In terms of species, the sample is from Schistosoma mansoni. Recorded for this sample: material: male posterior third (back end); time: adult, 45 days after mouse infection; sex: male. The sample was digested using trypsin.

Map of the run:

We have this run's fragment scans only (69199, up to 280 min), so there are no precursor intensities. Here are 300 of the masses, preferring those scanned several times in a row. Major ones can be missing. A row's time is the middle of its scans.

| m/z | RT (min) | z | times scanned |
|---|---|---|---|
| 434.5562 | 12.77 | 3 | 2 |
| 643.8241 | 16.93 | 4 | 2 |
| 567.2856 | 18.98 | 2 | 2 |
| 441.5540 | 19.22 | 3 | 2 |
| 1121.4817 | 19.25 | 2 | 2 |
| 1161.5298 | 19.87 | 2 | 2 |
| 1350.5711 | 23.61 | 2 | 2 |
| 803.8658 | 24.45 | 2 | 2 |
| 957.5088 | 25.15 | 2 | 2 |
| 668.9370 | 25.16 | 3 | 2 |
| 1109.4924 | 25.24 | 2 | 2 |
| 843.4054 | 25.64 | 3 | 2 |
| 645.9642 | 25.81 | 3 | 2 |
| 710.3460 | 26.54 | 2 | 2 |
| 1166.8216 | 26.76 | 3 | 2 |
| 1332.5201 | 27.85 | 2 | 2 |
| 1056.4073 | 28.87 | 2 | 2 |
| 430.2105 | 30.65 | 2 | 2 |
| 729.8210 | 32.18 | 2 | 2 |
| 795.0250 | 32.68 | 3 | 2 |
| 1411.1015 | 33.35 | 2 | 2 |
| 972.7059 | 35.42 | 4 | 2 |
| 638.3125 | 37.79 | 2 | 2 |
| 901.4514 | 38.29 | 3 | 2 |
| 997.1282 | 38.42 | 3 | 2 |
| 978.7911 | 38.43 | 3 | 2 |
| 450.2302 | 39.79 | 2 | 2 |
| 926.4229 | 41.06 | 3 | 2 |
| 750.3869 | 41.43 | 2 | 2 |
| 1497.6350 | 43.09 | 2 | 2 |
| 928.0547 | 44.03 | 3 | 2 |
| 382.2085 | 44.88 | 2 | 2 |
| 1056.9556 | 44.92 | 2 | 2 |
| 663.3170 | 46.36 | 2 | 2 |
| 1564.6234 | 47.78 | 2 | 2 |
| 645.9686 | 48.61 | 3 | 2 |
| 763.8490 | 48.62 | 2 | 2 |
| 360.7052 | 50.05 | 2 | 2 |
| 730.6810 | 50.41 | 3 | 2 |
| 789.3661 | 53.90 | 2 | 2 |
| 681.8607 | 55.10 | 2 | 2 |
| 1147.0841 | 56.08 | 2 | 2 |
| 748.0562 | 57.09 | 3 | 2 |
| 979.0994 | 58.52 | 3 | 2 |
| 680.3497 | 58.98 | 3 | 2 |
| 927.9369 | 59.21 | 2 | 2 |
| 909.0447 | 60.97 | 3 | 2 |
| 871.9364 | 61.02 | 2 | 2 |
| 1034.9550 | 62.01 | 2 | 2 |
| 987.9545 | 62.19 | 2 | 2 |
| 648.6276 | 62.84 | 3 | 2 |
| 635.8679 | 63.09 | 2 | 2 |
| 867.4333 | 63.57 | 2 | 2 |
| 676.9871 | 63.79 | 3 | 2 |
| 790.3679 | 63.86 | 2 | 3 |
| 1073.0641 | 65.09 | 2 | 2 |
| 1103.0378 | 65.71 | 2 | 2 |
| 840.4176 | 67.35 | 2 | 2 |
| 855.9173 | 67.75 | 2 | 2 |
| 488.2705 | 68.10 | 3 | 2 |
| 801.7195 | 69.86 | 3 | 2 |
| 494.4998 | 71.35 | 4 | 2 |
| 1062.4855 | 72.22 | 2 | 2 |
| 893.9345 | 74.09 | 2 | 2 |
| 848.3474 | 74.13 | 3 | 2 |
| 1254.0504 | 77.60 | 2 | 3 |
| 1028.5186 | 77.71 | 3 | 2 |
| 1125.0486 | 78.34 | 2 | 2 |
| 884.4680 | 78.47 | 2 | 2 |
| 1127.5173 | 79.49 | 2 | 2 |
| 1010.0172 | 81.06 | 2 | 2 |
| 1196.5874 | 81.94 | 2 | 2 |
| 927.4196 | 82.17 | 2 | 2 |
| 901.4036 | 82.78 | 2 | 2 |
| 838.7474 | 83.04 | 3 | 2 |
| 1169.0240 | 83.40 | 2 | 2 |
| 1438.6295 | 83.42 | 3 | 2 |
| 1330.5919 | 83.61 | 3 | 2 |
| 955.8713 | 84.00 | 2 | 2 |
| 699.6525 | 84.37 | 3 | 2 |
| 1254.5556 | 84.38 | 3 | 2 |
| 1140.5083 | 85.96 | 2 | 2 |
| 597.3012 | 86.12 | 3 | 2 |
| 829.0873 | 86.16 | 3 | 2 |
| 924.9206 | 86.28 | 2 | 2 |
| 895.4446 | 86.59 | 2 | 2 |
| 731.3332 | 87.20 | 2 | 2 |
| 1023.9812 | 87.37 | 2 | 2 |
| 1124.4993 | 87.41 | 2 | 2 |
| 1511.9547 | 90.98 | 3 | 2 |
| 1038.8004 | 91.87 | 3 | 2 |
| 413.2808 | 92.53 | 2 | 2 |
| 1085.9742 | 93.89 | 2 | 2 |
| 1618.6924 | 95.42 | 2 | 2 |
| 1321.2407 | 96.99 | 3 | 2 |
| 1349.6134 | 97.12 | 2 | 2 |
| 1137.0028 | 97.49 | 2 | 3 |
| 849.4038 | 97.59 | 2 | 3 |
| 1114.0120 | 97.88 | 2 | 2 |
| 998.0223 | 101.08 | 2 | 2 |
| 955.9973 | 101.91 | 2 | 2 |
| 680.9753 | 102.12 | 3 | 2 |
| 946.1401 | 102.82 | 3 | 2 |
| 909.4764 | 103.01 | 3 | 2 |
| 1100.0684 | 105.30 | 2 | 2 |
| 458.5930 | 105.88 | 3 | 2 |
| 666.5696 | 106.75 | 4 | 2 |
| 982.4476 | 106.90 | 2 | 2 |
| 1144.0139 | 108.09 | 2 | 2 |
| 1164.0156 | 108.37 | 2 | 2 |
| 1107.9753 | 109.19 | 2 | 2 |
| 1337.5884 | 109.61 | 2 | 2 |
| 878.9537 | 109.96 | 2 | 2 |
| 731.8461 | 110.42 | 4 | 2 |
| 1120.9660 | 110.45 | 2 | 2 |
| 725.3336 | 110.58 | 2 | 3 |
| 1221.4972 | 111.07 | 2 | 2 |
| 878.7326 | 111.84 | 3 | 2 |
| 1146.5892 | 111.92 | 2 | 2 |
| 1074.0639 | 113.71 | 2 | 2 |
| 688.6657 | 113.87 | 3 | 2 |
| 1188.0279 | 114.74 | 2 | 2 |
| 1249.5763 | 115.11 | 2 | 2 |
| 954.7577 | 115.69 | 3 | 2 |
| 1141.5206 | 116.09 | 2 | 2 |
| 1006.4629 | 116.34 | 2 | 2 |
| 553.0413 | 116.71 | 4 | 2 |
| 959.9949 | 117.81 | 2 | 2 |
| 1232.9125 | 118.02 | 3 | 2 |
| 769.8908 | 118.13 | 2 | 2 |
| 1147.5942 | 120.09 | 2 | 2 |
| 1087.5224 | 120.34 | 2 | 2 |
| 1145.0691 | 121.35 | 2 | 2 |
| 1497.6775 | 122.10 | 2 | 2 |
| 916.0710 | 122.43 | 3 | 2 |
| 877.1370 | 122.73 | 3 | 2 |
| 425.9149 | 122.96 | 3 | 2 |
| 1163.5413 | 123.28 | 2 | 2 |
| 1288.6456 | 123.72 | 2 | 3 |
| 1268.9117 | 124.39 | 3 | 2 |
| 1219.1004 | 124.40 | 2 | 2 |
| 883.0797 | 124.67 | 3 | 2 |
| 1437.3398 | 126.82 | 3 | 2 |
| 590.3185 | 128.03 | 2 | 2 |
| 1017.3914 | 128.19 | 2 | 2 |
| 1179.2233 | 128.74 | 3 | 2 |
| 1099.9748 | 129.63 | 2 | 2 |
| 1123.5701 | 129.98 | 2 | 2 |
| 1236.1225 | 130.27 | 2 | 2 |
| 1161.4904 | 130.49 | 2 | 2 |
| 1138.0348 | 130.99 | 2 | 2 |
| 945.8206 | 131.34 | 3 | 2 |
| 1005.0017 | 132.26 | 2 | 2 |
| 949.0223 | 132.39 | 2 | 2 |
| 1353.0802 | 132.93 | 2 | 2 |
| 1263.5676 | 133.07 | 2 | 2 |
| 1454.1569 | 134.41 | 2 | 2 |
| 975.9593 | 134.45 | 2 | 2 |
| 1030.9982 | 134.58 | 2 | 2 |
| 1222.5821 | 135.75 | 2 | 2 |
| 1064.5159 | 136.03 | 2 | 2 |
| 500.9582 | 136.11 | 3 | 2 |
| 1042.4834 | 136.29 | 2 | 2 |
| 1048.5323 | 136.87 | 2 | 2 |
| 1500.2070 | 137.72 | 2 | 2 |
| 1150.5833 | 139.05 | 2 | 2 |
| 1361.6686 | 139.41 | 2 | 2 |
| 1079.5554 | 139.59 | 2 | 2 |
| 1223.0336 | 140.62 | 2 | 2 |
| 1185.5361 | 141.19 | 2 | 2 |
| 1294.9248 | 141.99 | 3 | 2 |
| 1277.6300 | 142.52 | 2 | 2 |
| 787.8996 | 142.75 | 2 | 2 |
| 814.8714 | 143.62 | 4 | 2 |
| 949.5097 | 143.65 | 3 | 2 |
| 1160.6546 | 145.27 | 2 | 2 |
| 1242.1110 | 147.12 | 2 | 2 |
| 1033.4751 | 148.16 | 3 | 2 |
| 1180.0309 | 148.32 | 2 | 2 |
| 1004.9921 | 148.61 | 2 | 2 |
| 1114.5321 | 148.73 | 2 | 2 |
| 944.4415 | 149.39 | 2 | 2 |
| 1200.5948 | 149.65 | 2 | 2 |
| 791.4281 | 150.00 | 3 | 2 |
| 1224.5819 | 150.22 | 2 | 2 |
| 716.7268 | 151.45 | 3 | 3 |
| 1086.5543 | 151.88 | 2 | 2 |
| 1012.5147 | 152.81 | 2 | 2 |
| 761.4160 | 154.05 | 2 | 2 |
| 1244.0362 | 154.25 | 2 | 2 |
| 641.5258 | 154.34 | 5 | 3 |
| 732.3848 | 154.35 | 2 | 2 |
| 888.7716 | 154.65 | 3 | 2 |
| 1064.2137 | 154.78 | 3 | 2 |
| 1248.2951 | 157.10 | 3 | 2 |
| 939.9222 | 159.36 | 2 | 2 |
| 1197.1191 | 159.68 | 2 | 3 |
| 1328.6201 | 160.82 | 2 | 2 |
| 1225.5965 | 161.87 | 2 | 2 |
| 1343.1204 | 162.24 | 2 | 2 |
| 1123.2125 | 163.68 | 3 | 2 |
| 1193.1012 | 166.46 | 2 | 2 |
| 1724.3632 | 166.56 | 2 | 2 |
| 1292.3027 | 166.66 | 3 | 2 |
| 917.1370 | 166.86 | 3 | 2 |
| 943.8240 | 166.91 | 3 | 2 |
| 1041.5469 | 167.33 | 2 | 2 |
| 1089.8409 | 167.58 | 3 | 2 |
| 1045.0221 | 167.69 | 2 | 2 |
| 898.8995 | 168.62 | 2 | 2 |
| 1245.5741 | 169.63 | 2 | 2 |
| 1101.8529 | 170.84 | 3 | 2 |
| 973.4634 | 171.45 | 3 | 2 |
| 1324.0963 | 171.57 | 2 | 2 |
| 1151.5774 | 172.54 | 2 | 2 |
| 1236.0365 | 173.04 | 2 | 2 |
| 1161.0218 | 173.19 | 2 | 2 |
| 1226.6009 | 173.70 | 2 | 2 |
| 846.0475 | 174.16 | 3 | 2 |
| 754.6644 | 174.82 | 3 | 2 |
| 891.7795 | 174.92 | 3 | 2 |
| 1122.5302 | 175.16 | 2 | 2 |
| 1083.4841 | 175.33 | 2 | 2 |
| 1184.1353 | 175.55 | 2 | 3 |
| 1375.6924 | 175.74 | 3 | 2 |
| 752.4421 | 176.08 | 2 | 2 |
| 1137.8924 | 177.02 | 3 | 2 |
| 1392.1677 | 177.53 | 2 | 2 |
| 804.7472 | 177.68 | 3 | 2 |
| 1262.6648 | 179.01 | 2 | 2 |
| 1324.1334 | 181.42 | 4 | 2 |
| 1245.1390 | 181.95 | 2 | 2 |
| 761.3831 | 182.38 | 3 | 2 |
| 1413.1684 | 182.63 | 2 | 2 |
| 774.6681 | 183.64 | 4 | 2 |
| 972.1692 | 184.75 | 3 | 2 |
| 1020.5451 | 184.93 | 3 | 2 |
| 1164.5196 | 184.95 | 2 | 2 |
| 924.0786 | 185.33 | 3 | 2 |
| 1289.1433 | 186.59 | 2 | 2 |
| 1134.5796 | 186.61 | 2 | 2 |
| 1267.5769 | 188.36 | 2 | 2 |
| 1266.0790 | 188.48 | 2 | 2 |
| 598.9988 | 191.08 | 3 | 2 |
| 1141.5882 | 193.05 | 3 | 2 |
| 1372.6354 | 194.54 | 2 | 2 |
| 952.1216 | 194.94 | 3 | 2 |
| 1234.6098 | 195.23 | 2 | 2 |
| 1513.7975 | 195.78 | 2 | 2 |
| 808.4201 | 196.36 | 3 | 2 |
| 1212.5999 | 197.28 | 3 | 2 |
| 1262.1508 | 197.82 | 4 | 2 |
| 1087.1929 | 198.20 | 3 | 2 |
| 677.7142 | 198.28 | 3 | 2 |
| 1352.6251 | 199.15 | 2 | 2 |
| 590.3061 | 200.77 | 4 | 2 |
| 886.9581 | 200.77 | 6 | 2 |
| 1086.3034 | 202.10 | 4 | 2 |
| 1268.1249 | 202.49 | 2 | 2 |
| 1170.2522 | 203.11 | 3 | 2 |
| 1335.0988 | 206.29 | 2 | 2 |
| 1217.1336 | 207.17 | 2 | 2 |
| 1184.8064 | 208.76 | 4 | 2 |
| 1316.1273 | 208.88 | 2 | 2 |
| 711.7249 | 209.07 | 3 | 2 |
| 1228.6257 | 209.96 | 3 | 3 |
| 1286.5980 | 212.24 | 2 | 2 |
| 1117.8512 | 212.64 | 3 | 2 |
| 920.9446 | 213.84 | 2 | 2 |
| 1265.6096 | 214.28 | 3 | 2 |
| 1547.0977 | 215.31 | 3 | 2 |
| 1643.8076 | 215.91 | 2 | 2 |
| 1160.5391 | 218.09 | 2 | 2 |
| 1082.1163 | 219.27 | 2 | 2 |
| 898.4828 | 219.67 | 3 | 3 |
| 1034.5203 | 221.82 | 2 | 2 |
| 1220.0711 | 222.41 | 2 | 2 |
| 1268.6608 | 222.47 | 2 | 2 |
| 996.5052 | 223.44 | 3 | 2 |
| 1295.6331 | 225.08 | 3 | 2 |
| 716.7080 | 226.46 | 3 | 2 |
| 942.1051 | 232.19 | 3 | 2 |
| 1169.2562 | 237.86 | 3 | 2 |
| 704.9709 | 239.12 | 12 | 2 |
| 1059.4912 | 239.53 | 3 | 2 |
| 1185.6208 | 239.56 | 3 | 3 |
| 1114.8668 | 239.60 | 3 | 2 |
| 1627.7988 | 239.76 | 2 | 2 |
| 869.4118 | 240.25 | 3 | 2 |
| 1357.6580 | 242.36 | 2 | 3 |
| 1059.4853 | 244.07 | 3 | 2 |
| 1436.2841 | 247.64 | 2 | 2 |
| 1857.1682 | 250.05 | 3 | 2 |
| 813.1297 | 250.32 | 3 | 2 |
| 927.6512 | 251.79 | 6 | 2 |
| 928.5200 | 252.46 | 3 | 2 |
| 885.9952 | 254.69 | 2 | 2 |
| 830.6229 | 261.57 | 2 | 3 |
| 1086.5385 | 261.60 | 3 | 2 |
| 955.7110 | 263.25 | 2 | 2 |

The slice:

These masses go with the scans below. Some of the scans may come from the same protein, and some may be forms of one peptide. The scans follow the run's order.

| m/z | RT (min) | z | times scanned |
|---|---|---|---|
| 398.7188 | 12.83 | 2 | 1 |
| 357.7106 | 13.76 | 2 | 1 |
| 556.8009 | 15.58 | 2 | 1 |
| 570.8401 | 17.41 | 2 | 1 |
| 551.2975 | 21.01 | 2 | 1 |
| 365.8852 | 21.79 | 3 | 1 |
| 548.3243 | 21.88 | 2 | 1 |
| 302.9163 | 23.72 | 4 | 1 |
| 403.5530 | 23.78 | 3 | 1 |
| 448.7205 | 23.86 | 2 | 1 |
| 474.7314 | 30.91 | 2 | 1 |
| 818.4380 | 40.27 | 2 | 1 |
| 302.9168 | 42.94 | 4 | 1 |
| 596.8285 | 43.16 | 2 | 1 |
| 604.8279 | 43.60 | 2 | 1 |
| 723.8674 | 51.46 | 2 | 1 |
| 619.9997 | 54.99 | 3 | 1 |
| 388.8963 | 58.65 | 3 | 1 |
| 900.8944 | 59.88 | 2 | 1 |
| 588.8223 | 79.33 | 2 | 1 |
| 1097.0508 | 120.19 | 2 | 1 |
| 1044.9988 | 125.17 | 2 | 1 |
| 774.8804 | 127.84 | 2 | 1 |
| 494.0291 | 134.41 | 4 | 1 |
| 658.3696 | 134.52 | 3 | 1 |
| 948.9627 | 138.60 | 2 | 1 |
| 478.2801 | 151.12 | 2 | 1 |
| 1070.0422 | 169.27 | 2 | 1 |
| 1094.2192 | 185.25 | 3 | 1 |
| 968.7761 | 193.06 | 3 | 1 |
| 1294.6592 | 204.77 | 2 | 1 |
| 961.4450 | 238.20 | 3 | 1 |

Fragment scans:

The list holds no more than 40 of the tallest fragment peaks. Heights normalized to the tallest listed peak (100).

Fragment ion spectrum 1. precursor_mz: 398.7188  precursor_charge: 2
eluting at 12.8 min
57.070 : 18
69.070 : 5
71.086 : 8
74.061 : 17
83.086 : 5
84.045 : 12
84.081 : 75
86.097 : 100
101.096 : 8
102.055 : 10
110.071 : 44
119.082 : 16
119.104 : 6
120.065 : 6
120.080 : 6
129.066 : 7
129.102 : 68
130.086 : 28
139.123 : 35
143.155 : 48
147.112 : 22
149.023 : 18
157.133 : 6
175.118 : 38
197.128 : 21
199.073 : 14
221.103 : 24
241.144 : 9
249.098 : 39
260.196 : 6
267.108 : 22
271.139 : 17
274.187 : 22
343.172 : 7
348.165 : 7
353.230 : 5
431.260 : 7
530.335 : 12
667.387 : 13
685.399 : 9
Best candidate: EHVGNLK - very high
Protein: Dynein light intermediate chain (A0A3Q0KLQ5)
Interpreted peaks: 84.045 Imm-E-H2O, 84.081 Imm-K-NH3, 86.097 Imm-L/I, 102.055 a1+, 110.071 Imm-H, 129.102 y1-H2O+, 130.086 y1-NH3+, 147.112 y1+, 249.098 b2-H2O+, 260.196 y2+, 267.108 b2+, 271.139 VGN internal, 348.165 b3-H2O+, 431.260 y4+, 667.387 y6+

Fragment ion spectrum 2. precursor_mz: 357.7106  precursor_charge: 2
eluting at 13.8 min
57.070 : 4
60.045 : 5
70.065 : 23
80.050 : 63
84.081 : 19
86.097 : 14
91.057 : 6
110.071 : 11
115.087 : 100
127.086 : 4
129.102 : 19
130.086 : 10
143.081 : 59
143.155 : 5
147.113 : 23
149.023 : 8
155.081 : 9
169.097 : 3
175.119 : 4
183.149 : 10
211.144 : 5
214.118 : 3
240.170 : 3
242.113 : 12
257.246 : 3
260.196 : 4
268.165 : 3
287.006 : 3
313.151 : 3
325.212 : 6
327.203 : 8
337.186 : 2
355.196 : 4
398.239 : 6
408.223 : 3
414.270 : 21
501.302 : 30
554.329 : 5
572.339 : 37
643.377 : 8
Best candidate: AAASGPLK - very high
Protein: Glyceraldehyde-3-phosphate dehydrogenase (P20287)
Interpreted peaks: 60.045 Imm-S, 70.065 Imm-P, 84.081 Imm-K-NH3, 86.097 Imm-L/I, 115.087 a2+, 127.086 GP-CO internal, 129.102 y1-H2O+, 130.086 y1-NH3+, 143.081 b2+, 147.113 y1+, 155.081 GP internal, 183.149 PL-CO internal, 211.144 PL internal, 214.118 b3+, 242.113 SGP internal, 260.196 y2+, 268.165 GPL internal, 313.151 ASGP internal, 355.196 SGPL internal, 414.270 y4+, 501.302 y5+, 554.329 y6-H2O+, 572.339 y6+, 643.377 y7+

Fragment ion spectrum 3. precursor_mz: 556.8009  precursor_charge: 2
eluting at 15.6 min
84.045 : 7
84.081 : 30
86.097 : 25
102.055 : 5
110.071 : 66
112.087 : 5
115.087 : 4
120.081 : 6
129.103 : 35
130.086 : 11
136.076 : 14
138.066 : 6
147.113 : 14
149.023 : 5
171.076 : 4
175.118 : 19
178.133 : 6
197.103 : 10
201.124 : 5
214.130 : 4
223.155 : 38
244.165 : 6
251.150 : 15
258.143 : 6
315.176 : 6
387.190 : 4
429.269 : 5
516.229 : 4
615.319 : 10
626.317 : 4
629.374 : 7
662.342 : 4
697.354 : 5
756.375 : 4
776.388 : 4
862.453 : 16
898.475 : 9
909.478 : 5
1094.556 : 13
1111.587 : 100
Best candidate: HISLKEEEK - high
Protein: Putative troponin I (G4VJ45)
Interpreted peaks: 84.045 Imm-E-H2O, 84.081 Imm-K-NH3, 86.097 Imm-L/I, 102.055 Imm-E, 110.071 Imm-H, 129.103 y1-H2O+, 130.086 y1-NH3+, 147.113 y1+, 223.155 a2+, 251.150 b2+, 258.143 y2-H2O+, 387.190 y3-H2O+, 516.229 y4-H2O+, 662.342 y5+, 862.453 y7+

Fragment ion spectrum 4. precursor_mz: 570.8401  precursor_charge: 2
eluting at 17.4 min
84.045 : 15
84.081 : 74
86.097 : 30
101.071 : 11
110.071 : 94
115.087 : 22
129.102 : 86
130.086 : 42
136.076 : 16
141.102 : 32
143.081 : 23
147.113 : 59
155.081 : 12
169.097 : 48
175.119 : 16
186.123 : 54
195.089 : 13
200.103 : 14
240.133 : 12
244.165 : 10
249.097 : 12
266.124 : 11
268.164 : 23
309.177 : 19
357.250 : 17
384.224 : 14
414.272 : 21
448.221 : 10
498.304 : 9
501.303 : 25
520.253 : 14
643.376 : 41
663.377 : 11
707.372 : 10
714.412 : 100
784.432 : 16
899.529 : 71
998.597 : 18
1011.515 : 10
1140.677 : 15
Relative to scan 2, the neutral mass is about 426.26 Da heavier. Recurring here: that scan's b2+, y1+, y4+, y5+ and y7+. Moved by the same mass: scan 2's y6+ to 998.597 (y10+ here).
Best candidate: AAVK(+57.02)AAASGPLK - high
Protein: Glyceraldehyde-3-phosphate dehydrogenase (P20287)
Interpreted peaks: 84.081 Imm-K-NH3, 86.097 Imm-L/I, 115.087 a2+, 129.102 y1-H2O+, 130.086 y1-NH3+, 143.081 b2+, 147.113 y1+, 155.081 GP internal, 268.164 GPL internal, 357.250 y3+, 414.272 y4+, 498.304 b5+, 501.303 y5+, 643.376 y7+, 714.412 y8+, 784.432 b9+, 899.529 y9+, 998.597 y10+, 1140.677 precursor+

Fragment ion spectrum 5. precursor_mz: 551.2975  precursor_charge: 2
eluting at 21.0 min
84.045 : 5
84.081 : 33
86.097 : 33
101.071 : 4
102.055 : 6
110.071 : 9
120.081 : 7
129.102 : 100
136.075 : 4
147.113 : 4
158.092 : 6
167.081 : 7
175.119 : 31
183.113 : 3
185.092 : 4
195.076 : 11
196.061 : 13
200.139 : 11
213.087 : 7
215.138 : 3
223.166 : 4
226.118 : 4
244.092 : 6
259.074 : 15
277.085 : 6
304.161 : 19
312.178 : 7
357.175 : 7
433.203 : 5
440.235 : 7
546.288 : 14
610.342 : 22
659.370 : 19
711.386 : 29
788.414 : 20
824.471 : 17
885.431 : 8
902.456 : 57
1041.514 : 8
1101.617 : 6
Best candidate: AKNELLEER - very high
Protein: Putative troponin I (G4VJ45)
Interpreted peaks: 84.045 Imm-E-H2O, 84.081 Imm-K-NH3, 86.097 Imm-L/I, 102.055 Imm-E, 158.092 y1-NH3+, 175.119 y1+, 183.113 b2-NH3+, 200.139 b2+, 304.161 y2+, 357.175 NEL internal, 433.203 y3+, 546.288 y4+, 659.370 y5+, 788.414 y6+, 885.431 y7-NH3+, 902.456 y7+
Probably mixed in: EM(+15.99)LTGLQHR/2 at m/z 550.78, with 277.085 b2+, 312.178 y2+, 440.235 y3+, 610.342 y5+, 711.386 y6+, 824.471 y7+

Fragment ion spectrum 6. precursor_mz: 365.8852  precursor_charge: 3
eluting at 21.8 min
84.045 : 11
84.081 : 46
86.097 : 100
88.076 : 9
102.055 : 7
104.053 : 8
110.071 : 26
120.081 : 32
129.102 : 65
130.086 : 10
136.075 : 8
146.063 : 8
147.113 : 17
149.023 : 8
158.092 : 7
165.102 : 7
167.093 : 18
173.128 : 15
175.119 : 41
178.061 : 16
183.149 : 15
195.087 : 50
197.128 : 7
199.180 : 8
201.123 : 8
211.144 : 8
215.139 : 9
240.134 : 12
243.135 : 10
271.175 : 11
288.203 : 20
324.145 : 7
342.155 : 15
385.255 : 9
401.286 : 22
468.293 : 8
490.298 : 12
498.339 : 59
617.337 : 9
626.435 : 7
Best candidate: GHFQKPILR - very high
Protein: Putative troponin I (G4VJ45)
Interpreted peaks: 84.045 Imm-Q-NH3, 84.081 Imm-K-NH3, 86.097 Imm-L/I, 110.071 Imm-H, 120.081 Imm-F, 158.092 y1-NH3+, 167.093 a2+, 175.119 y1+, 183.149 PI-CO internal, 195.087 b2+, 211.144 PI internal, 271.175 y2-NH3+, 288.203 y2+, 324.145 b3-H2O+, 342.155 b3+, 401.286 y3+, 498.339 y4+, 626.435 y5+

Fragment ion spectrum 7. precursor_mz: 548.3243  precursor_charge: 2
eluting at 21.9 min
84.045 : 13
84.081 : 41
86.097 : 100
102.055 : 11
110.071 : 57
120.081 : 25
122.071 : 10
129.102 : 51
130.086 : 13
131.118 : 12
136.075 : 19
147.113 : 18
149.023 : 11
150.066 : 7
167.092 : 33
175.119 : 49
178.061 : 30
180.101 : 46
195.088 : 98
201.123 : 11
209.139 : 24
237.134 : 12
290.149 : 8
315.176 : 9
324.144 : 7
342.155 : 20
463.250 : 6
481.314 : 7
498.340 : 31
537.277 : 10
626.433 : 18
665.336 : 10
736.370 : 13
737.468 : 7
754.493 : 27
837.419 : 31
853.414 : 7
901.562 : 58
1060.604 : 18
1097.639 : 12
Same neutral mass as scan 6, at another charge and at about the same time. Shared peaks include that scan's b2+, b3+, y1+, y4+ and y5+.
Best candidate: GHFQKPILR - very high
Protein: Putative troponin I (G4VJ45)
Interpreted peaks: 84.045 Imm-Q-NH3, 84.081 Imm-K-NH3, 86.097 Imm-L/I, 110.071 Imm-H, 120.081 Imm-F, 167.092 a2+, 175.119 y1+, 195.088 b2+, 324.144 b3-H2O+, 342.155 b3+, 481.314 y4-NH3+, 498.340 y4+, 626.433 y5+, 737.468 y6-NH3+, 754.493 y6+, 901.562 y7+
Probably mixed in: IM(+15.99)TAQAYQR/2 at m/z 549.27, with 537.277 y4+, 665.336 y5+, 736.370 y6+, 837.419 y7+

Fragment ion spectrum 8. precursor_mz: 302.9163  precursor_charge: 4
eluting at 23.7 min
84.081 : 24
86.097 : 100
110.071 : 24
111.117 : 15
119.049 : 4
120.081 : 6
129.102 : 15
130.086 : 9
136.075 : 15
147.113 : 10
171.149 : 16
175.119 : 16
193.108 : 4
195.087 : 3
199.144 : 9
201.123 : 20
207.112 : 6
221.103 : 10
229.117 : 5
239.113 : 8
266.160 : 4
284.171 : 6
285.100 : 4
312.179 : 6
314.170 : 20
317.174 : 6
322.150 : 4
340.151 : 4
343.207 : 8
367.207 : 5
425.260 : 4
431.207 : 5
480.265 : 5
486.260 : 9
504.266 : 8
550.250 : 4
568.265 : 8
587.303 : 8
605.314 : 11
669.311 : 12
Best candidate: VVDLITHM(+15.99)HK - very high
Protein: Glyceraldehyde-3-phosphate dehydrogenase (P20287)
Interpreted peaks: 84.081 Imm-K-NH3, 86.097 Imm-L/I, 110.071 Imm-H, 129.102 y1-H2O+, 130.086 y1-NH3+, 147.113 y1+, 171.149 a2+, 199.144 b2+, 201.123 DL-CO internal, 221.103 TH-H2O internal, 229.117 DL internal, 239.113 TH internal, 266.160 y2-H2O+, 284.171 y2+, 285.100 HM(+15.99) internal, 314.170 b3+, 367.207 y3-CH4SO+, 431.207 y3+, 504.266 y4-CH4SO+, 568.265 y4+, 605.314 y5-CH4SO+, 669.311 y5+

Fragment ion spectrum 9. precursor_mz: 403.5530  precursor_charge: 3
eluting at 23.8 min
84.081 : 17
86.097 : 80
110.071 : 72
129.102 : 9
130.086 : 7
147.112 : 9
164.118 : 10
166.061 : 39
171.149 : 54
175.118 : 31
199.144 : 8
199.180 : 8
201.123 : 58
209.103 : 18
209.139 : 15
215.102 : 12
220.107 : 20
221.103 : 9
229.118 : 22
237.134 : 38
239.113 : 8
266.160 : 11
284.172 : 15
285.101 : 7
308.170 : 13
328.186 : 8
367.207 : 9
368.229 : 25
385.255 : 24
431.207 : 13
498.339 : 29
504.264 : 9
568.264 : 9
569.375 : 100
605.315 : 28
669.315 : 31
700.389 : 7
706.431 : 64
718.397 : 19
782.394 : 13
Same neutral mass as scan 8, in a different charge state and at about the same time. Recurring here: scan 8's b2+, y1+, y2+, y3+, y4+ and y5+.
Best candidate: VVDLITHM(+15.99)HK - very high
Protein: Glyceraldehyde-3-phosphate dehydrogenase (P20287)
Interpreted peaks: 84.081 Imm-K-NH3, 86.097 Imm-L/I, 110.071 Imm-H, 129.102 y1-H2O+, 130.086 y1-NH3+, 147.112 y1+, 171.149 a2+, 199.144 b2+, 266.160 y2-H2O+, 284.172 y2+, 328.186 VDL internal, 367.207 y3-CH4SO+, 431.207 y3+, 504.264 y4-CH4SO+, 568.264 y4+, 605.315 y5-CH4SO+, 669.315 y5+, 718.397 y6-CH4SO+, 782.394 y6+
Probably mixed in: VHAIPLR/2 at m/z 403.26, with 175.118 y1+, 237.134 b2+, 308.170 b3+, 385.255 y3+, 498.339 y4+, 569.375 y5+, 706.431 y6+

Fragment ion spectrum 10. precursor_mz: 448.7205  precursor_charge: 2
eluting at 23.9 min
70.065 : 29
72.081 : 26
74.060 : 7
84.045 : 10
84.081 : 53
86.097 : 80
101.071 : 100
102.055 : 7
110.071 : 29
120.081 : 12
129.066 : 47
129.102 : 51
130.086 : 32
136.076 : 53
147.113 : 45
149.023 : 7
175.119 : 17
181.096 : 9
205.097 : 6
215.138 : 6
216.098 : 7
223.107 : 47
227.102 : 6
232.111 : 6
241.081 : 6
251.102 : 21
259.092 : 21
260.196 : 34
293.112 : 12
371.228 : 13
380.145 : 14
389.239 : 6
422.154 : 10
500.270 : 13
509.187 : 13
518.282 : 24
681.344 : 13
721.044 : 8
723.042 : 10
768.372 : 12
Best candidate: GASYEEIK - very high
Protein: Glyceraldehyde-3-phosphate dehydrogenase (P20287)
Interpreted peaks: 84.045 Imm-E-H2O, 84.081 Imm-K-NH3, 86.097 Imm-L/I, 101.071 a2+, 102.055 Imm-E, 129.066 b2+, 129.102 y1-H2O+, 130.086 y1-NH3+, 136.076 Imm-Y, 147.113 y1+, 216.098 b3+, 223.107 SY-CO internal, 241.081 EE-H2O internal, 251.102 SY internal, 259.092 EE internal, 260.196 y2+, 293.112 YE internal, 371.228 y3-H2O+, 380.145 SYE internal, 389.239 y3+, 422.154 YEE internal, 500.270 y4-H2O+, 509.187 SYEE internal, 518.282 y4+, 681.344 y5+, 768.372 y6+

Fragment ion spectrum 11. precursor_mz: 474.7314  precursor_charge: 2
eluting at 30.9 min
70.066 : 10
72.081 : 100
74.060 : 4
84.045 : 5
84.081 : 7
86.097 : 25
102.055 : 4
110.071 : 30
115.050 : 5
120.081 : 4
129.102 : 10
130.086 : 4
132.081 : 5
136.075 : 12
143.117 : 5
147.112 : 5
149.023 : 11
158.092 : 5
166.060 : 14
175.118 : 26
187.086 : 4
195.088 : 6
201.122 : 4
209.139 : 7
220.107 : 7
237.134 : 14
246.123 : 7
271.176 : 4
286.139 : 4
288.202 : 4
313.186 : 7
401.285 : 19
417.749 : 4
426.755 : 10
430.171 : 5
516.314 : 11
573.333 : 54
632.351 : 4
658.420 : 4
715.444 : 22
Best candidate: SWYEHVK - low; NDAMDLIR at M+1 - very low
Protein: Putative troponin I (G4VJ45), if the peptide is right
Interpreted peaks (top candidate): 72.081 Imm-V, 84.045 Imm-E-H2O, 84.081 Imm-K-NH3, 102.055 Imm-E, 110.071 Imm-H, 129.102 y1-H2O+, 130.086 y1-NH3+, 136.075 Imm-Y, 147.112 y1+, 246.123 a2+, 430.171 YEH internal

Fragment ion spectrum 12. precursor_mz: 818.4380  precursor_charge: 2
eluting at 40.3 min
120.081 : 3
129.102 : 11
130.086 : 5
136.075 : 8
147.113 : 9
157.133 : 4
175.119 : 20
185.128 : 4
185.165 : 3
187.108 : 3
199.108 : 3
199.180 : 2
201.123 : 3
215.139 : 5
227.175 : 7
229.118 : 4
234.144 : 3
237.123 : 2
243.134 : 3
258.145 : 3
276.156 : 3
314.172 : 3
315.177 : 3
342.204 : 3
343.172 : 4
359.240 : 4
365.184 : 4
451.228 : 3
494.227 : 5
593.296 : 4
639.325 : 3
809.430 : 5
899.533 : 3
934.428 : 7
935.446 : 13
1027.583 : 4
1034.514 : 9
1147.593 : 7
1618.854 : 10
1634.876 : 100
Best candidate: no peptide assigned

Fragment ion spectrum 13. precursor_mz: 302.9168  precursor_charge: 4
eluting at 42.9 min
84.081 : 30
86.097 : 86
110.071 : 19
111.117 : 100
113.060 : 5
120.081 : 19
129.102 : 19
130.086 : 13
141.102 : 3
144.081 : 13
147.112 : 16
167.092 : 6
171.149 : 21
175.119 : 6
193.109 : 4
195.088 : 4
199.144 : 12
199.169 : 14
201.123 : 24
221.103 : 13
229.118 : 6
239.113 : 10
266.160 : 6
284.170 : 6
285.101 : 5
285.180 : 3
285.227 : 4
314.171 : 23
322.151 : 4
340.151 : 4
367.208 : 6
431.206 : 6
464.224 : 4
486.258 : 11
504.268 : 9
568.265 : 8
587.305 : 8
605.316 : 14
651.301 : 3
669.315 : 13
Same neutral mass as scan 9, at another charge, but 19 min later. Recurring here: that scan's b2+, y1+, y2+, y3+, y4+ and y5+.
Best candidate: VVDLITHM(+15.99)HK - very high
Protein: Glyceraldehyde-3-phosphate dehydrogenase (P20287)
Interpreted peaks: 84.081 Imm-K-NH3, 86.097 Imm-L/I, 110.071 Imm-H, 129.102 y1-H2O+, 130.086 y1-NH3+, 147.112 y1+, 171.149 a2+, 199.144 b2+, 266.160 y2-H2O+, 284.170 y2+, 314.171 b3+, 367.208 y3-CH4SO+, 431.206 y3+, 504.268 y4-CH4SO+, 568.265 y4+, 605.316 y5-CH4SO+, 651.301 y5-H2O+, 669.315 y5+

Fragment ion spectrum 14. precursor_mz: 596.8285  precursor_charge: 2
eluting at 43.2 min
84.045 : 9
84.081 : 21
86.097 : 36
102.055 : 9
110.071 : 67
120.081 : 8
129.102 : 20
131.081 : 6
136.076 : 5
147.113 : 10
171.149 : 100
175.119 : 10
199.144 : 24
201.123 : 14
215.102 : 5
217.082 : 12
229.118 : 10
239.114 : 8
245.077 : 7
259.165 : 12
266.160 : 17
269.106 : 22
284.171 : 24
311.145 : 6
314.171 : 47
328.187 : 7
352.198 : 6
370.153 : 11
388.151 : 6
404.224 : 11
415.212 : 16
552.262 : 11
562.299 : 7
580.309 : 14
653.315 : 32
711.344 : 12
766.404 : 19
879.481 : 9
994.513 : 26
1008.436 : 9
Compared with scan 8, this peptide measures about 15.99 Da lighter. Shared peaks include scan 8's b2+, b3+, y1+ and y2+. Shifted by that mass: scan 8's y3+ to 415.212, y5+ to 653.315.
Best candidate: VVDLITHMHK - very high
Protein: Glyceraldehyde-3-phosphate dehydrogenase (P20287)
Interpreted peaks: 84.081 Imm-K-NH3, 86.097 Imm-L/I, 110.071 Imm-H, 129.102 y1-H2O+, 147.113 y1+, 171.149 a2+, 199.144 b2+, 201.123 DL-CO internal, 215.102 VD internal, 229.118 DL internal, 239.114 TH internal, 266.160 y2-H2O+, 269.106 HM internal, 284.171 y2+, 314.171 b3+, 328.187 VDL internal, 352.198 ITH internal, 370.153 THM internal, 415.212 y3+, 653.315 y5+, 766.404 y6+, 879.481 y7+, 994.513 y8+

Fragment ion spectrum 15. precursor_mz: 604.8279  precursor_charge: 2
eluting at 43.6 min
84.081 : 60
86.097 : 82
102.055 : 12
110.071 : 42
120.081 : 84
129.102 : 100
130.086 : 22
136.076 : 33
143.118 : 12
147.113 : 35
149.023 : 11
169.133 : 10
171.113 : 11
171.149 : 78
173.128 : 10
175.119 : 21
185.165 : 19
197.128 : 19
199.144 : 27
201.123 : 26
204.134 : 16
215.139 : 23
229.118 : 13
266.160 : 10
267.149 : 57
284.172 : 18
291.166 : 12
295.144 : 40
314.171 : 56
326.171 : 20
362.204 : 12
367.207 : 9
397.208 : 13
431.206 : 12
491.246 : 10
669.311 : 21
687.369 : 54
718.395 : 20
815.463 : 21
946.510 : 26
Same neutral mass as scan 13, in a different charge state. The peaks in common include scan 13's b2+, b3+, y1+, y2+, y3+ and y5+.
Best candidate: VVDLITHM(+15.99)HK - very high
Protein: Glyceraldehyde-3-phosphate dehydrogenase (P20287)
Interpreted peaks: 84.081 Imm-K-NH3, 86.097 Imm-L/I, 110.071 Imm-H, 129.102 y1-H2O+, 130.086 y1-NH3+, 147.113 y1+, 171.149 a2+, 199.144 b2+, 266.160 y2-H2O+, 284.172 y2+, 314.171 b3+, 367.207 y3-CH4SO+, 431.206 y3+, 669.311 y5+, 718.395 y6-CH4SO+, 946.510 y8-CH4SO+

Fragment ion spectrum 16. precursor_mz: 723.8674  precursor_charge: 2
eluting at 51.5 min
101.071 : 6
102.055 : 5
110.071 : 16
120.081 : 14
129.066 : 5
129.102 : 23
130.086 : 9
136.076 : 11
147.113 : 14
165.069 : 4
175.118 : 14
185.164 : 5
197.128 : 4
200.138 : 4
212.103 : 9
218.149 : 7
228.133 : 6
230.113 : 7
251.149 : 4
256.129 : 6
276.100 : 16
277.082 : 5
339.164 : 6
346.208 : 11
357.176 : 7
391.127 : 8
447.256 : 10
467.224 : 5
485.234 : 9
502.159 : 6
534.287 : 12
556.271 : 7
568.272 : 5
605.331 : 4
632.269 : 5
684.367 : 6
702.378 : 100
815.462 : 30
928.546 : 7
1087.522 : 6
Best candidate: GAM(+15.99)QN(+0.98)IIPASTGAAK - moderate; GAM(+15.99)Q(+0.98)NIIPASTGAAK - very low
Protein: Glyceraldehyde-3-phosphate dehydrogenase (P20287)
Interpreted peaks (top candidate): 101.071 a2+, 129.066 b2+, 129.102 y1-H2O+, 130.086 y1-NH3+, 147.113 y1+, 200.138 y2-H2O+, 212.103 b3-CH4SO+, 218.149 y2+, 230.113 TGA internal, 256.129 PAS internal, 276.100 b3+, 346.208 y4+, 357.176 QN(+0.98)I internal, 391.127 M(+15.99)QN(+0.98) internal, 447.256 y5+, 485.234 PASTGA internal, 502.159 b5-NH3+, 534.287 y6+, 568.272 b6-CH4SO+, 605.331 y7+, 632.269 b6+, 684.367 y8-H2O+, 702.378 y8+, 815.462 y9+, 928.546 y10+

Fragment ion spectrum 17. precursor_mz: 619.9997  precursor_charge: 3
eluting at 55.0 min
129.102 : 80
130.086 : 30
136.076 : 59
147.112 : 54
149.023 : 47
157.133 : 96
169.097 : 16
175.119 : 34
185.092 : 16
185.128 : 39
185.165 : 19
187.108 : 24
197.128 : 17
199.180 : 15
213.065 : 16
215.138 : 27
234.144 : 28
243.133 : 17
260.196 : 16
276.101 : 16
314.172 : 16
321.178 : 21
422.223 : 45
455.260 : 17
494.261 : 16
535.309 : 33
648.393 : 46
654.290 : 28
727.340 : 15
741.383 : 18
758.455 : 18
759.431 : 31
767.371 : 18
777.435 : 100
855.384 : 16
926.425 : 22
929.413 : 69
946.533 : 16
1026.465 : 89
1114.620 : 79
Best candidate: GAM(+15.99)QNIIPASTGAAK(+57.02)AVGK - very low
Protein: Glyceraldehyde-3-phosphate dehydrogenase (P20287), if the peptide is right
Interpreted peaks: 129.102 y1-H2O+, 130.086 y1-NH3+, 147.112 y1+, 187.108 y2-NH3+, 276.101 b3+, 727.340 b7-NH3+, 758.455 y8+, 946.533 y10+, 1114.620 y12+

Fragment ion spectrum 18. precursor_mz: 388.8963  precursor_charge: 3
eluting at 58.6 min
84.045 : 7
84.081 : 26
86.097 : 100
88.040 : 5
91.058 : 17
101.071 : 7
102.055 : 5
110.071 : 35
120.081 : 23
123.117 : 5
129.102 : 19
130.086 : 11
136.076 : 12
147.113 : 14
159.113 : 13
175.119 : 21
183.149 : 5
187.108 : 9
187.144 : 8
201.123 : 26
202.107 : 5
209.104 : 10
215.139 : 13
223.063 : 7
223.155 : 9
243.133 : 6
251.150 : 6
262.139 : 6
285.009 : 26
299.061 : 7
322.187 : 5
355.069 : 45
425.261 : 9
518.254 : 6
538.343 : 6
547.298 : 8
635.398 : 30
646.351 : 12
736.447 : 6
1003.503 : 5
Best candidate: IESVTPLLHR - very high
Protein: Transmembrane protein 222 (A0A3Q0KG57)
Interpreted peaks: 84.045 Imm-E-H2O, 86.097 Imm-L/I, 102.055 Imm-E, 110.071 Imm-H, 175.119 y1+, 215.139 a2+, 243.133 b2+, 425.261 y3+, 538.343 y4+, 635.398 y5+, 736.447 y6+

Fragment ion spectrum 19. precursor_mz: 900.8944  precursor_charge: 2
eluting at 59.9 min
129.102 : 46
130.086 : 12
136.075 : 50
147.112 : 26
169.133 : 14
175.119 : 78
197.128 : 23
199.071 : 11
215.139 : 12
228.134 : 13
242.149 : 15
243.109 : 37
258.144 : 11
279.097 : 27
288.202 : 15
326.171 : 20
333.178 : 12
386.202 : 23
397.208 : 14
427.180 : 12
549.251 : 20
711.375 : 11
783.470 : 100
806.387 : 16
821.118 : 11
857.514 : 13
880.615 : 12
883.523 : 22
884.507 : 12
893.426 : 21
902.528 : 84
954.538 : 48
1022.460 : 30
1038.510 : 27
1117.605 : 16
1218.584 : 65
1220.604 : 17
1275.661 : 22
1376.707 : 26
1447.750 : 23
Best candidate: unassigned

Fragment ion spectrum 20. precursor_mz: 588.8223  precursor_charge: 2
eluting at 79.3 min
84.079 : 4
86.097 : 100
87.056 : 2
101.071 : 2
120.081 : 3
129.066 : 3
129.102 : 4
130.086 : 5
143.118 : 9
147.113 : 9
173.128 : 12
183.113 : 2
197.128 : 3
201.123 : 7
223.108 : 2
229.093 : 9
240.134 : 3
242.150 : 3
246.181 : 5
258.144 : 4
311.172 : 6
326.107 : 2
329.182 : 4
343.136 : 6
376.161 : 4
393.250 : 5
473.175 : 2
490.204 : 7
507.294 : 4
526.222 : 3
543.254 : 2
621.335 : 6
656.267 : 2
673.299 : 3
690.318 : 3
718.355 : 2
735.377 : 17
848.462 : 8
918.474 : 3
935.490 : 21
Best candidate: AGISLNNNFVK - very high
Protein: Glyceraldehyde-3-phosphate dehydrogenase (P20287)
Interpreted peaks: 84.079 Imm-K-NH3, 86.097 Imm-L/I, 87.056 Imm-N, 101.071 a2+, 120.081 Imm-F, 129.066 b2+, 129.102 y1-H2O+, 130.086 y1-NH3+, 147.113 y1+, 173.128 IS-CO internal, 183.113 IS-H2O internal, 201.123 IS internal, 229.093 NN internal, 240.134 GIS-H2O internal, 242.150 b3+, 246.181 y2+, 258.144 GIS internal, 311.172 y5++, 329.182 b4+, 343.136 NNN internal, 376.161 NNF internal, 393.250 y3+, 490.204 NNNF internal, 507.294 y4+, 621.335 y5+, 718.355 y6-NH3+, 735.377 y6+, 848.462 y7+, 918.474 y8-NH3+, 935.490 y8+

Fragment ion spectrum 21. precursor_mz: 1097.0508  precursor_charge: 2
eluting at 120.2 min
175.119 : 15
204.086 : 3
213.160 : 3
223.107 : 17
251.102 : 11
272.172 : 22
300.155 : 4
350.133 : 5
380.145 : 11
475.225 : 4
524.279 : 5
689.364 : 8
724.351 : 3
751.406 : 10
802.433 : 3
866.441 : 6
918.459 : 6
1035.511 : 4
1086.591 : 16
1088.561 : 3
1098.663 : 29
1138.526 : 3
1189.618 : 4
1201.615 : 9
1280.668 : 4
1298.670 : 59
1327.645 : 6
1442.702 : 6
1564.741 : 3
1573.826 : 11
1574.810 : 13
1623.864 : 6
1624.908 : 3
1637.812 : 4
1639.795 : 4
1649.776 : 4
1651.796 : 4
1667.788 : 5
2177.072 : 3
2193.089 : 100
Best candidate: AAVREPELFAQDDQSFLTR - low
Protein: Dynein light intermediate chain (A0A3Q0KLQ5), if the peptide is right
Interpreted peaks: 175.119 y1+, 751.406 y6+, 866.441 y7+, 1327.645 b12+, 1442.702 b13+, 1639.795 b15-H2O+, 1649.776 y14-NH3+, 2193.089 precursor+

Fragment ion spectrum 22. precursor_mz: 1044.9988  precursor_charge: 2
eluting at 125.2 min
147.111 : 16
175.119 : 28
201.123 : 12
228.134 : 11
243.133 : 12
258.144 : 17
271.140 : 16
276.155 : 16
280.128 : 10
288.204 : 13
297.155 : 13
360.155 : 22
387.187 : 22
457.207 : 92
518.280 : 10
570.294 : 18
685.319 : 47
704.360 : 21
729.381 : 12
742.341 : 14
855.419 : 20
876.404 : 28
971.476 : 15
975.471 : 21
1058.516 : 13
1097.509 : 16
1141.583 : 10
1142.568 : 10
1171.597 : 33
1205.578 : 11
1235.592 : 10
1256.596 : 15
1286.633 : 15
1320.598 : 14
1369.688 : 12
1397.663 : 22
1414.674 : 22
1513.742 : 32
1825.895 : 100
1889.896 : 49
Best candidate: QAPPFDIDGLNQM(+15.99)QLEEK - high
Protein: Putative troponin I (G4VJ45)
Interpreted peaks: 147.111 y1+, 258.144 y2-H2O+, 276.155 y2+, 280.128 b3-NH3+, 297.155 b3+, 387.187 y3-H2O+, 518.280 y4+, 971.476 y8-CH4SO+, 1141.583 y10-CH4SO+, 1205.578 y10+, 1320.598 y11+, 1369.688 y12-CH4SO+, 1825.895 y16-CH4SO+, 1889.896 y16+

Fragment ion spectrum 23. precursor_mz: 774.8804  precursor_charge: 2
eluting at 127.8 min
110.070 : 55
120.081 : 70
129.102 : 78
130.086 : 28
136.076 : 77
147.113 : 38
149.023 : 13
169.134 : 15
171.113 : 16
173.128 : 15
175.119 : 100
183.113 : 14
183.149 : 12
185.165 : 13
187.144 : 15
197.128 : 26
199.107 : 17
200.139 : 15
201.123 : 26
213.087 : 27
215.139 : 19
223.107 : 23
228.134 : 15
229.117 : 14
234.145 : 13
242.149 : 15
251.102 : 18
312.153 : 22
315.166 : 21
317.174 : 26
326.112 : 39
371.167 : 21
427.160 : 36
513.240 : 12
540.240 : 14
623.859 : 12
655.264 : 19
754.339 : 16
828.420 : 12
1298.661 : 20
Best candidate: VPTPDVSVVDLTC(+47.98)R - high
Protein: Glyceraldehyde-3-phosphate dehydrogenase (P20287)
Interpreted peaks: 169.134 a2+, 175.119 y1+, 197.128 b2+, 312.153 PDV internal, 326.112 y2+, 427.160 y3+, 540.240 y4+, 655.264 y5+, 754.339 y6+

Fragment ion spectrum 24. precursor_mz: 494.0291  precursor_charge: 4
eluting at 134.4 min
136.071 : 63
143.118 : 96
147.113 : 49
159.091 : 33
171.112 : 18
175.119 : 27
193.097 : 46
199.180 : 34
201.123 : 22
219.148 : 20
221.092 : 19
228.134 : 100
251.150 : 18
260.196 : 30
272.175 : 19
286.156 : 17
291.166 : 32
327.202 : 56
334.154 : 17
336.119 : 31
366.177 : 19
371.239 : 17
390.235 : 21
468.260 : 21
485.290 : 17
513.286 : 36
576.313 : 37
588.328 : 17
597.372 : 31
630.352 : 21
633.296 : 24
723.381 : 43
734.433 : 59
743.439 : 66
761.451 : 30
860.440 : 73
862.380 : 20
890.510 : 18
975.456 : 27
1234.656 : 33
Best candidate: LNVWILDGNTIHSHLLK - very high
Protein: Dynein light intermediate chain (A0A3Q0KLQ5)
Interpreted peaks: 147.113 y1+, 159.091 Imm-W, 228.134 b2+, 260.196 y2+, 327.202 b3+, 485.290 a4+, 513.286 b4+, 597.372 y5+, 723.381 b13-H2O++, 734.433 y6+, 1234.656 y11+
Probably mixed in: GLGYDIHFWVGSK/3 at m/z 493.59, with 171.112 b2+, 291.166 y3+, 390.235 y4+, 576.313 y5+, 860.440 y7+

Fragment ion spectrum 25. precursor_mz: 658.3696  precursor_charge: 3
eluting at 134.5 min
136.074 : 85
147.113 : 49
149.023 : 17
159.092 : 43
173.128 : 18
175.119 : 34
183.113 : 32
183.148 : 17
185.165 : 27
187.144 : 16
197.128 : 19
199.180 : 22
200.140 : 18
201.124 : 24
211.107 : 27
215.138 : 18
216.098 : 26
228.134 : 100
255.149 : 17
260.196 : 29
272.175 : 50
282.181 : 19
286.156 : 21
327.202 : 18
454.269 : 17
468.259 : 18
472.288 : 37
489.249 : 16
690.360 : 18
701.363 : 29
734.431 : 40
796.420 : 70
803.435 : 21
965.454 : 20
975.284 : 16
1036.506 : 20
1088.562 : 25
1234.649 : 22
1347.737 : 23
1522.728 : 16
The same neutral mass as scan 24, in a different charge state and at about the same time. Shared peaks include scan 24's b2+, b3+, y1+, y2+, y6+ and y11+.
Best candidate: LNVWILDGNTIHSHLLK - very high
Protein: Dynein light intermediate chain (A0A3Q0KLQ5)
Interpreted peaks: 147.113 y1+, 159.092 Imm-W, 187.144 y3++, 200.140 a2+, 211.107 b2-NH3+, 228.134 b2+, 260.196 y2+, 327.202 b3+, 734.431 y6+, 1234.649 y11+, 1347.737 y12+

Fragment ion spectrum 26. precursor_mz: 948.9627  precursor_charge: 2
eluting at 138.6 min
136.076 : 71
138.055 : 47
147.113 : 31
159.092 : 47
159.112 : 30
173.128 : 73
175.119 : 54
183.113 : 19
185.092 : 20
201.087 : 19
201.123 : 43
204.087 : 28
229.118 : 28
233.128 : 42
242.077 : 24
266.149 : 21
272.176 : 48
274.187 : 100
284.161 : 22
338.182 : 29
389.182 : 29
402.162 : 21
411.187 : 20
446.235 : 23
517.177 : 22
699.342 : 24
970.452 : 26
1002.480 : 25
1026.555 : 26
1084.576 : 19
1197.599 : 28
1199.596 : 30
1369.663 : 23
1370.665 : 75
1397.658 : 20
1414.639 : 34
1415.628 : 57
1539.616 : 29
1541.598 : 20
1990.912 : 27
Best candidate: EALDVGDNGPEQLLGDVR - high
Protein: Dynein light intermediate chain (A0A3Q0KLQ5)
Interpreted peaks: 175.119 y1+, 201.087 b2+, 274.187 y2+, 411.187 b4-H2O+, 446.235 y4+, 1026.555 y9+, 1369.663 y13+

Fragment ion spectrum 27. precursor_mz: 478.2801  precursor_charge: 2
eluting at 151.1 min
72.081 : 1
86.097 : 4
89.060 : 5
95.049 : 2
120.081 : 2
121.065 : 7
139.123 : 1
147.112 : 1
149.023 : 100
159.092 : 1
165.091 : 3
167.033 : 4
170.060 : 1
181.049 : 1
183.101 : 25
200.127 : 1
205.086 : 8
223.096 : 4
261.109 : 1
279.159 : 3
Best candidate: not identified

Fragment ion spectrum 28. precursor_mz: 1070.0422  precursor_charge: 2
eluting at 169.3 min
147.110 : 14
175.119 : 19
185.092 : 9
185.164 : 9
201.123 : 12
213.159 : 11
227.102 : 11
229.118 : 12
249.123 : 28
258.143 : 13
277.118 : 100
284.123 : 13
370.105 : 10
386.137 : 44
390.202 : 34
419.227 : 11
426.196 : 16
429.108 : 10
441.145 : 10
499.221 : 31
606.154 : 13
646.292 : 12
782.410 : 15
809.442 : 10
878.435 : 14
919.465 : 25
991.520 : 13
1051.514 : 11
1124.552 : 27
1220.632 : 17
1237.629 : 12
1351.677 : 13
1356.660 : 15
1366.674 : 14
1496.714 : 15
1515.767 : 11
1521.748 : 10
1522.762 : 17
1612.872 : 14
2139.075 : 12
Best candidate: FEIVEGLMTTVHSFTATQK - high
Protein: Glyceraldehyde-3-phosphate dehydrogenase (P20287)
Interpreted peaks: 249.123 a2+, 258.143 y2-NH3+, 277.118 b2+, 390.202 b3+, 782.410 y7+, 919.465 b8+, 1220.632 b11+, 1351.677 y12+

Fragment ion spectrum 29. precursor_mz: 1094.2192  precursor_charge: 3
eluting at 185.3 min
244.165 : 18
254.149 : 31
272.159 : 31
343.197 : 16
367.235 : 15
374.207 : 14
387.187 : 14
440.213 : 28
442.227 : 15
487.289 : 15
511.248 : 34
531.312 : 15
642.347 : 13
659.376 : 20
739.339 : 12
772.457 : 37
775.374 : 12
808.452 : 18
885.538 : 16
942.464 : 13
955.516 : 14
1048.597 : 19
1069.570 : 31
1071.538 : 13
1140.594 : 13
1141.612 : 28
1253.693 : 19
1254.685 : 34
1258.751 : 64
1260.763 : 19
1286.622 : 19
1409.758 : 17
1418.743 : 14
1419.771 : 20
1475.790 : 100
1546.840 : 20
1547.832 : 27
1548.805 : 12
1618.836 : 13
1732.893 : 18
Best candidate: SKPSSAVGGAAGTTGGPGSGASEGVLANFFNSLLSK - low
Protein: Dynein light intermediate chain (A0A3Q0KLQ5), if the peptide is right
Interpreted peaks: 808.452 y7+, 955.516 y8+, 1069.570 y9+, 1071.538 b13+, 1140.594 y10+, 1253.693 y11+, 1286.622 b16+, 1409.758 y13+

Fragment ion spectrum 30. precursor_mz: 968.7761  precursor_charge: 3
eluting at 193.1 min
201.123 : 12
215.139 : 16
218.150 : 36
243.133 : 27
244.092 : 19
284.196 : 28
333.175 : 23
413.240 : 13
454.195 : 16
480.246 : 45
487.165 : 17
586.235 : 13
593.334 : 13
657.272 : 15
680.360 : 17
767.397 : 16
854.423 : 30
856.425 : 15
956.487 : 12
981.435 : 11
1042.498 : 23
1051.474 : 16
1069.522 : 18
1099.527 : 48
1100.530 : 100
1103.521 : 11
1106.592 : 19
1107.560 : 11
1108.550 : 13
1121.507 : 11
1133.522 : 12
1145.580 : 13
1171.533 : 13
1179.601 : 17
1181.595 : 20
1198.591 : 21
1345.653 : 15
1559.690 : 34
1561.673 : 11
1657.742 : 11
Best candidate: no peptide assigned

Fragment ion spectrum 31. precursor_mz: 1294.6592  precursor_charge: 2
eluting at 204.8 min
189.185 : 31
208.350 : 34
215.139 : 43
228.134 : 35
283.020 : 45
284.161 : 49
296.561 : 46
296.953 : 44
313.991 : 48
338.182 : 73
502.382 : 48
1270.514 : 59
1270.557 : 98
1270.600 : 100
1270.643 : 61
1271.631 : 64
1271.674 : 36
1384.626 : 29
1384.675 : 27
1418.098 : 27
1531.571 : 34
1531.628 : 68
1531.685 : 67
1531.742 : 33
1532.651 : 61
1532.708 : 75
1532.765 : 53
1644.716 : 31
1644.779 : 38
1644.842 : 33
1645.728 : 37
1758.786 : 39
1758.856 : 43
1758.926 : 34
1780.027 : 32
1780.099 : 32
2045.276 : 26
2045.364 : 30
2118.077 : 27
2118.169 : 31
Best candidate: TLSLTSDILLFNPANYTAWEYR - high
Protein: Protein farnesyltransferase/geranylgeranyltransferase type-1 subunit alpha (A0A5K4F241)
Interpreted peaks: 215.139 b2+, 284.161 b3-H2O+, 338.182 y2+, 1384.626 y11+, 1531.685 y12+, 1644.779 y13+

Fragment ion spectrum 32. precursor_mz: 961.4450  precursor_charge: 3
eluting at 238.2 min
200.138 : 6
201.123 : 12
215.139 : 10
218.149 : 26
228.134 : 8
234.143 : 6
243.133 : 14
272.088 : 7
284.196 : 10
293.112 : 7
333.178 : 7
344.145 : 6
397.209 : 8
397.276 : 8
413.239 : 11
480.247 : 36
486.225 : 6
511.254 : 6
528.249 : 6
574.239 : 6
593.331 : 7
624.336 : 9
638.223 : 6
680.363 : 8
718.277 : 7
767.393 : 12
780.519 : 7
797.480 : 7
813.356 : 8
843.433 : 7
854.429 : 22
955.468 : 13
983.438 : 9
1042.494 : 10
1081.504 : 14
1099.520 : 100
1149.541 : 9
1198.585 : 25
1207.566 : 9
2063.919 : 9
Best candidate: GILEYTEDEVVSSDFVGSTSSSIFDAK - high
Protein: Glyceraldehyde-3-phosphate dehydrogenase (P20287)
Interpreted peaks: 200.138 y2-H2O+, 201.123 y2-NH3+, 215.139 LE-CO internal, 218.149 y2+, 243.133 LE internal, 284.196 b3+, 293.112 EY internal, 333.178 y3+, 344.145 DEV internal, 413.239 b4+, 480.247 y4+, 593.331 y5+, 680.363 y6+, 767.393 y7+, 854.429 y8+, 955.468 y9+, 1042.494 y10+, 1081.504 y11-H2O+, 1099.520 y11+, 1149.541 b10+, 1198.585 y12+

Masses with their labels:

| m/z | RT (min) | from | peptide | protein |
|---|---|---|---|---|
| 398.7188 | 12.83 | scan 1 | EHVGNLK | Dynein light intermediate chain (A0A3Q0KLQ5) |
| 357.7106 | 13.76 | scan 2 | AAASGPLK | Glyceraldehyde-3-phosphate dehydrogenase (P20287) |
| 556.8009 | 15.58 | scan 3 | HISLKEEEK | Putative troponin I (G4VJ45) |
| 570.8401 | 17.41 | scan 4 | AAVK(+57.02)AAASGPLK | Glyceraldehyde-3-phosphate dehydrogenase (P20287) |
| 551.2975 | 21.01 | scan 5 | AKNELLEER | Putative troponin I (G4VJ45) |
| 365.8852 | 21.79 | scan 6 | GHFQKPILR | Putative troponin I (G4VJ45) |
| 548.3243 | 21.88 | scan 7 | GHFQKPILR | Putative troponin I (G4VJ45) |
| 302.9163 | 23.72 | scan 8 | VVDLITHM(+15.99)HK | Glyceraldehyde-3-phosphate dehydrogenase (P20287) |
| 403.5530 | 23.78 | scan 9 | VVDLITHM(+15.99)HK | Glyceraldehyde-3-phosphate dehydrogenase (P20287) |
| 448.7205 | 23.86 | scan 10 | GASYEEIK | Glyceraldehyde-3-phosphate dehydrogenase (P20287) |
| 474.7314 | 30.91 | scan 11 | SWYEHVK (only a guess) | Putative troponin I (G4VJ45), if the peptide is right |
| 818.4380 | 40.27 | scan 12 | unassigned | - |
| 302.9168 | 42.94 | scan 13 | VVDLITHM(+15.99)HK | Glyceraldehyde-3-phosphate dehydrogenase (P20287) |
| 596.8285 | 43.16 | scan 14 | VVDLITHMHK | Glyceraldehyde-3-phosphate dehydrogenase (P20287) |
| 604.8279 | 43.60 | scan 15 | VVDLITHM(+15.99)HK | Glyceraldehyde-3-phosphate dehydrogenase (P20287) |
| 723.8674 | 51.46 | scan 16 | GAM(+15.99)QN(+0.98)IIPASTGAAK (site uncertain) | Glyceraldehyde-3-phosphate dehydrogenase (P20287) |
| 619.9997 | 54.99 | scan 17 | GAM(+15.99)QNIIPASTGAAK(+57.02)AVGK (only a guess) | Glyceraldehyde-3-phosphate dehydrogenase (P20287), if the peptide is right |
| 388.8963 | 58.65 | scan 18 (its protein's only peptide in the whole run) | IESVTPLLHR | Transmembrane protein 222 (A0A3Q0KG57) (rests on one peptide) |
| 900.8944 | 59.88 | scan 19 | unassigned | - |
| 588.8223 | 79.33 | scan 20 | AGISLNNNFVK | Glyceraldehyde-3-phosphate dehydrogenase (P20287) |
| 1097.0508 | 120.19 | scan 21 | AAVREPELFAQDDQSFLTR (uncertain) | Dynein light intermediate chain (A0A3Q0KLQ5), if the peptide is right |
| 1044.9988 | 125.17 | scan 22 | QAPPFDIDGLNQM(+15.99)QLEEK | Putative troponin I (G4VJ45) |
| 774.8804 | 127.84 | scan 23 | VPTPDVSVVDLTC(+47.98)R | Glyceraldehyde-3-phosphate dehydrogenase (P20287) |
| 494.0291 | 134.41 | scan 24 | LNVWILDGNTIHSHLLK | Dynein light intermediate chain (A0A3Q0KLQ5) |
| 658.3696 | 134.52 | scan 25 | LNVWILDGNTIHSHLLK | Dynein light intermediate chain (A0A3Q0KLQ5) |
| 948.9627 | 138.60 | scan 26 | EALDVGDNGPEQLLGDVR | Dynein light intermediate chain (A0A3Q0KLQ5) |
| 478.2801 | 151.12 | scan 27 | unassigned | - |
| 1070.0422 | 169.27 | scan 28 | FEIVEGLMTTVHSFTATQK | Glyceraldehyde-3-phosphate dehydrogenase (P20287) |
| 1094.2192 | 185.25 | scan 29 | SKPSSAVGGAAGTTGGPGSGASEGVLANFFNSLLSK (uncertain) | Dynein light intermediate chain (A0A3Q0KLQ5), if the peptide is right |
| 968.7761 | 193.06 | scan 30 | unassigned | - |
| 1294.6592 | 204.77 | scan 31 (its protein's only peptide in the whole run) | TLSLTSDILLFNPANYTAWEYR | Protein farnesyltransferase/geranylgeranyltransferase type-1 subunit alpha (A0A5K4F241) (rests on one peptide) |
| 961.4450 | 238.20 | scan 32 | GILEYTEDEVVSSDFVGSTSSSIFDAK | Glyceraldehyde-3-phosphate dehydrogenase (P20287) |

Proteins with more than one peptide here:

- Scans 1, 24, 25 and 26: 3 peptides of Dynein light intermediate chain (A0A3Q0KLQ5). These scans cover residues 93-109, 147-153 and 544-561 of its 592 residues. Scans 21 and 29 may belong here too.
- Scans 2, 4, 8, 9, 10, 13, 14, 15, 16, 20, 23, 28 and 32: 9 peptides of Glyceraldehyde-3-phosphate dehydrogenase (P20287). These scans cover residues 169-187, 202-216, 236-249, 253-310 and 325-334 of its 338 residues. Scan 17 may belong here too.
- Scans 3, 5, 6, 7 and 22: 4 peptides of Putative troponin I (G4VJ45). These scans cover residues 98-106, 190-198, 212-229 and 270-278 of its 337 residues. Scan 11 may belong here too.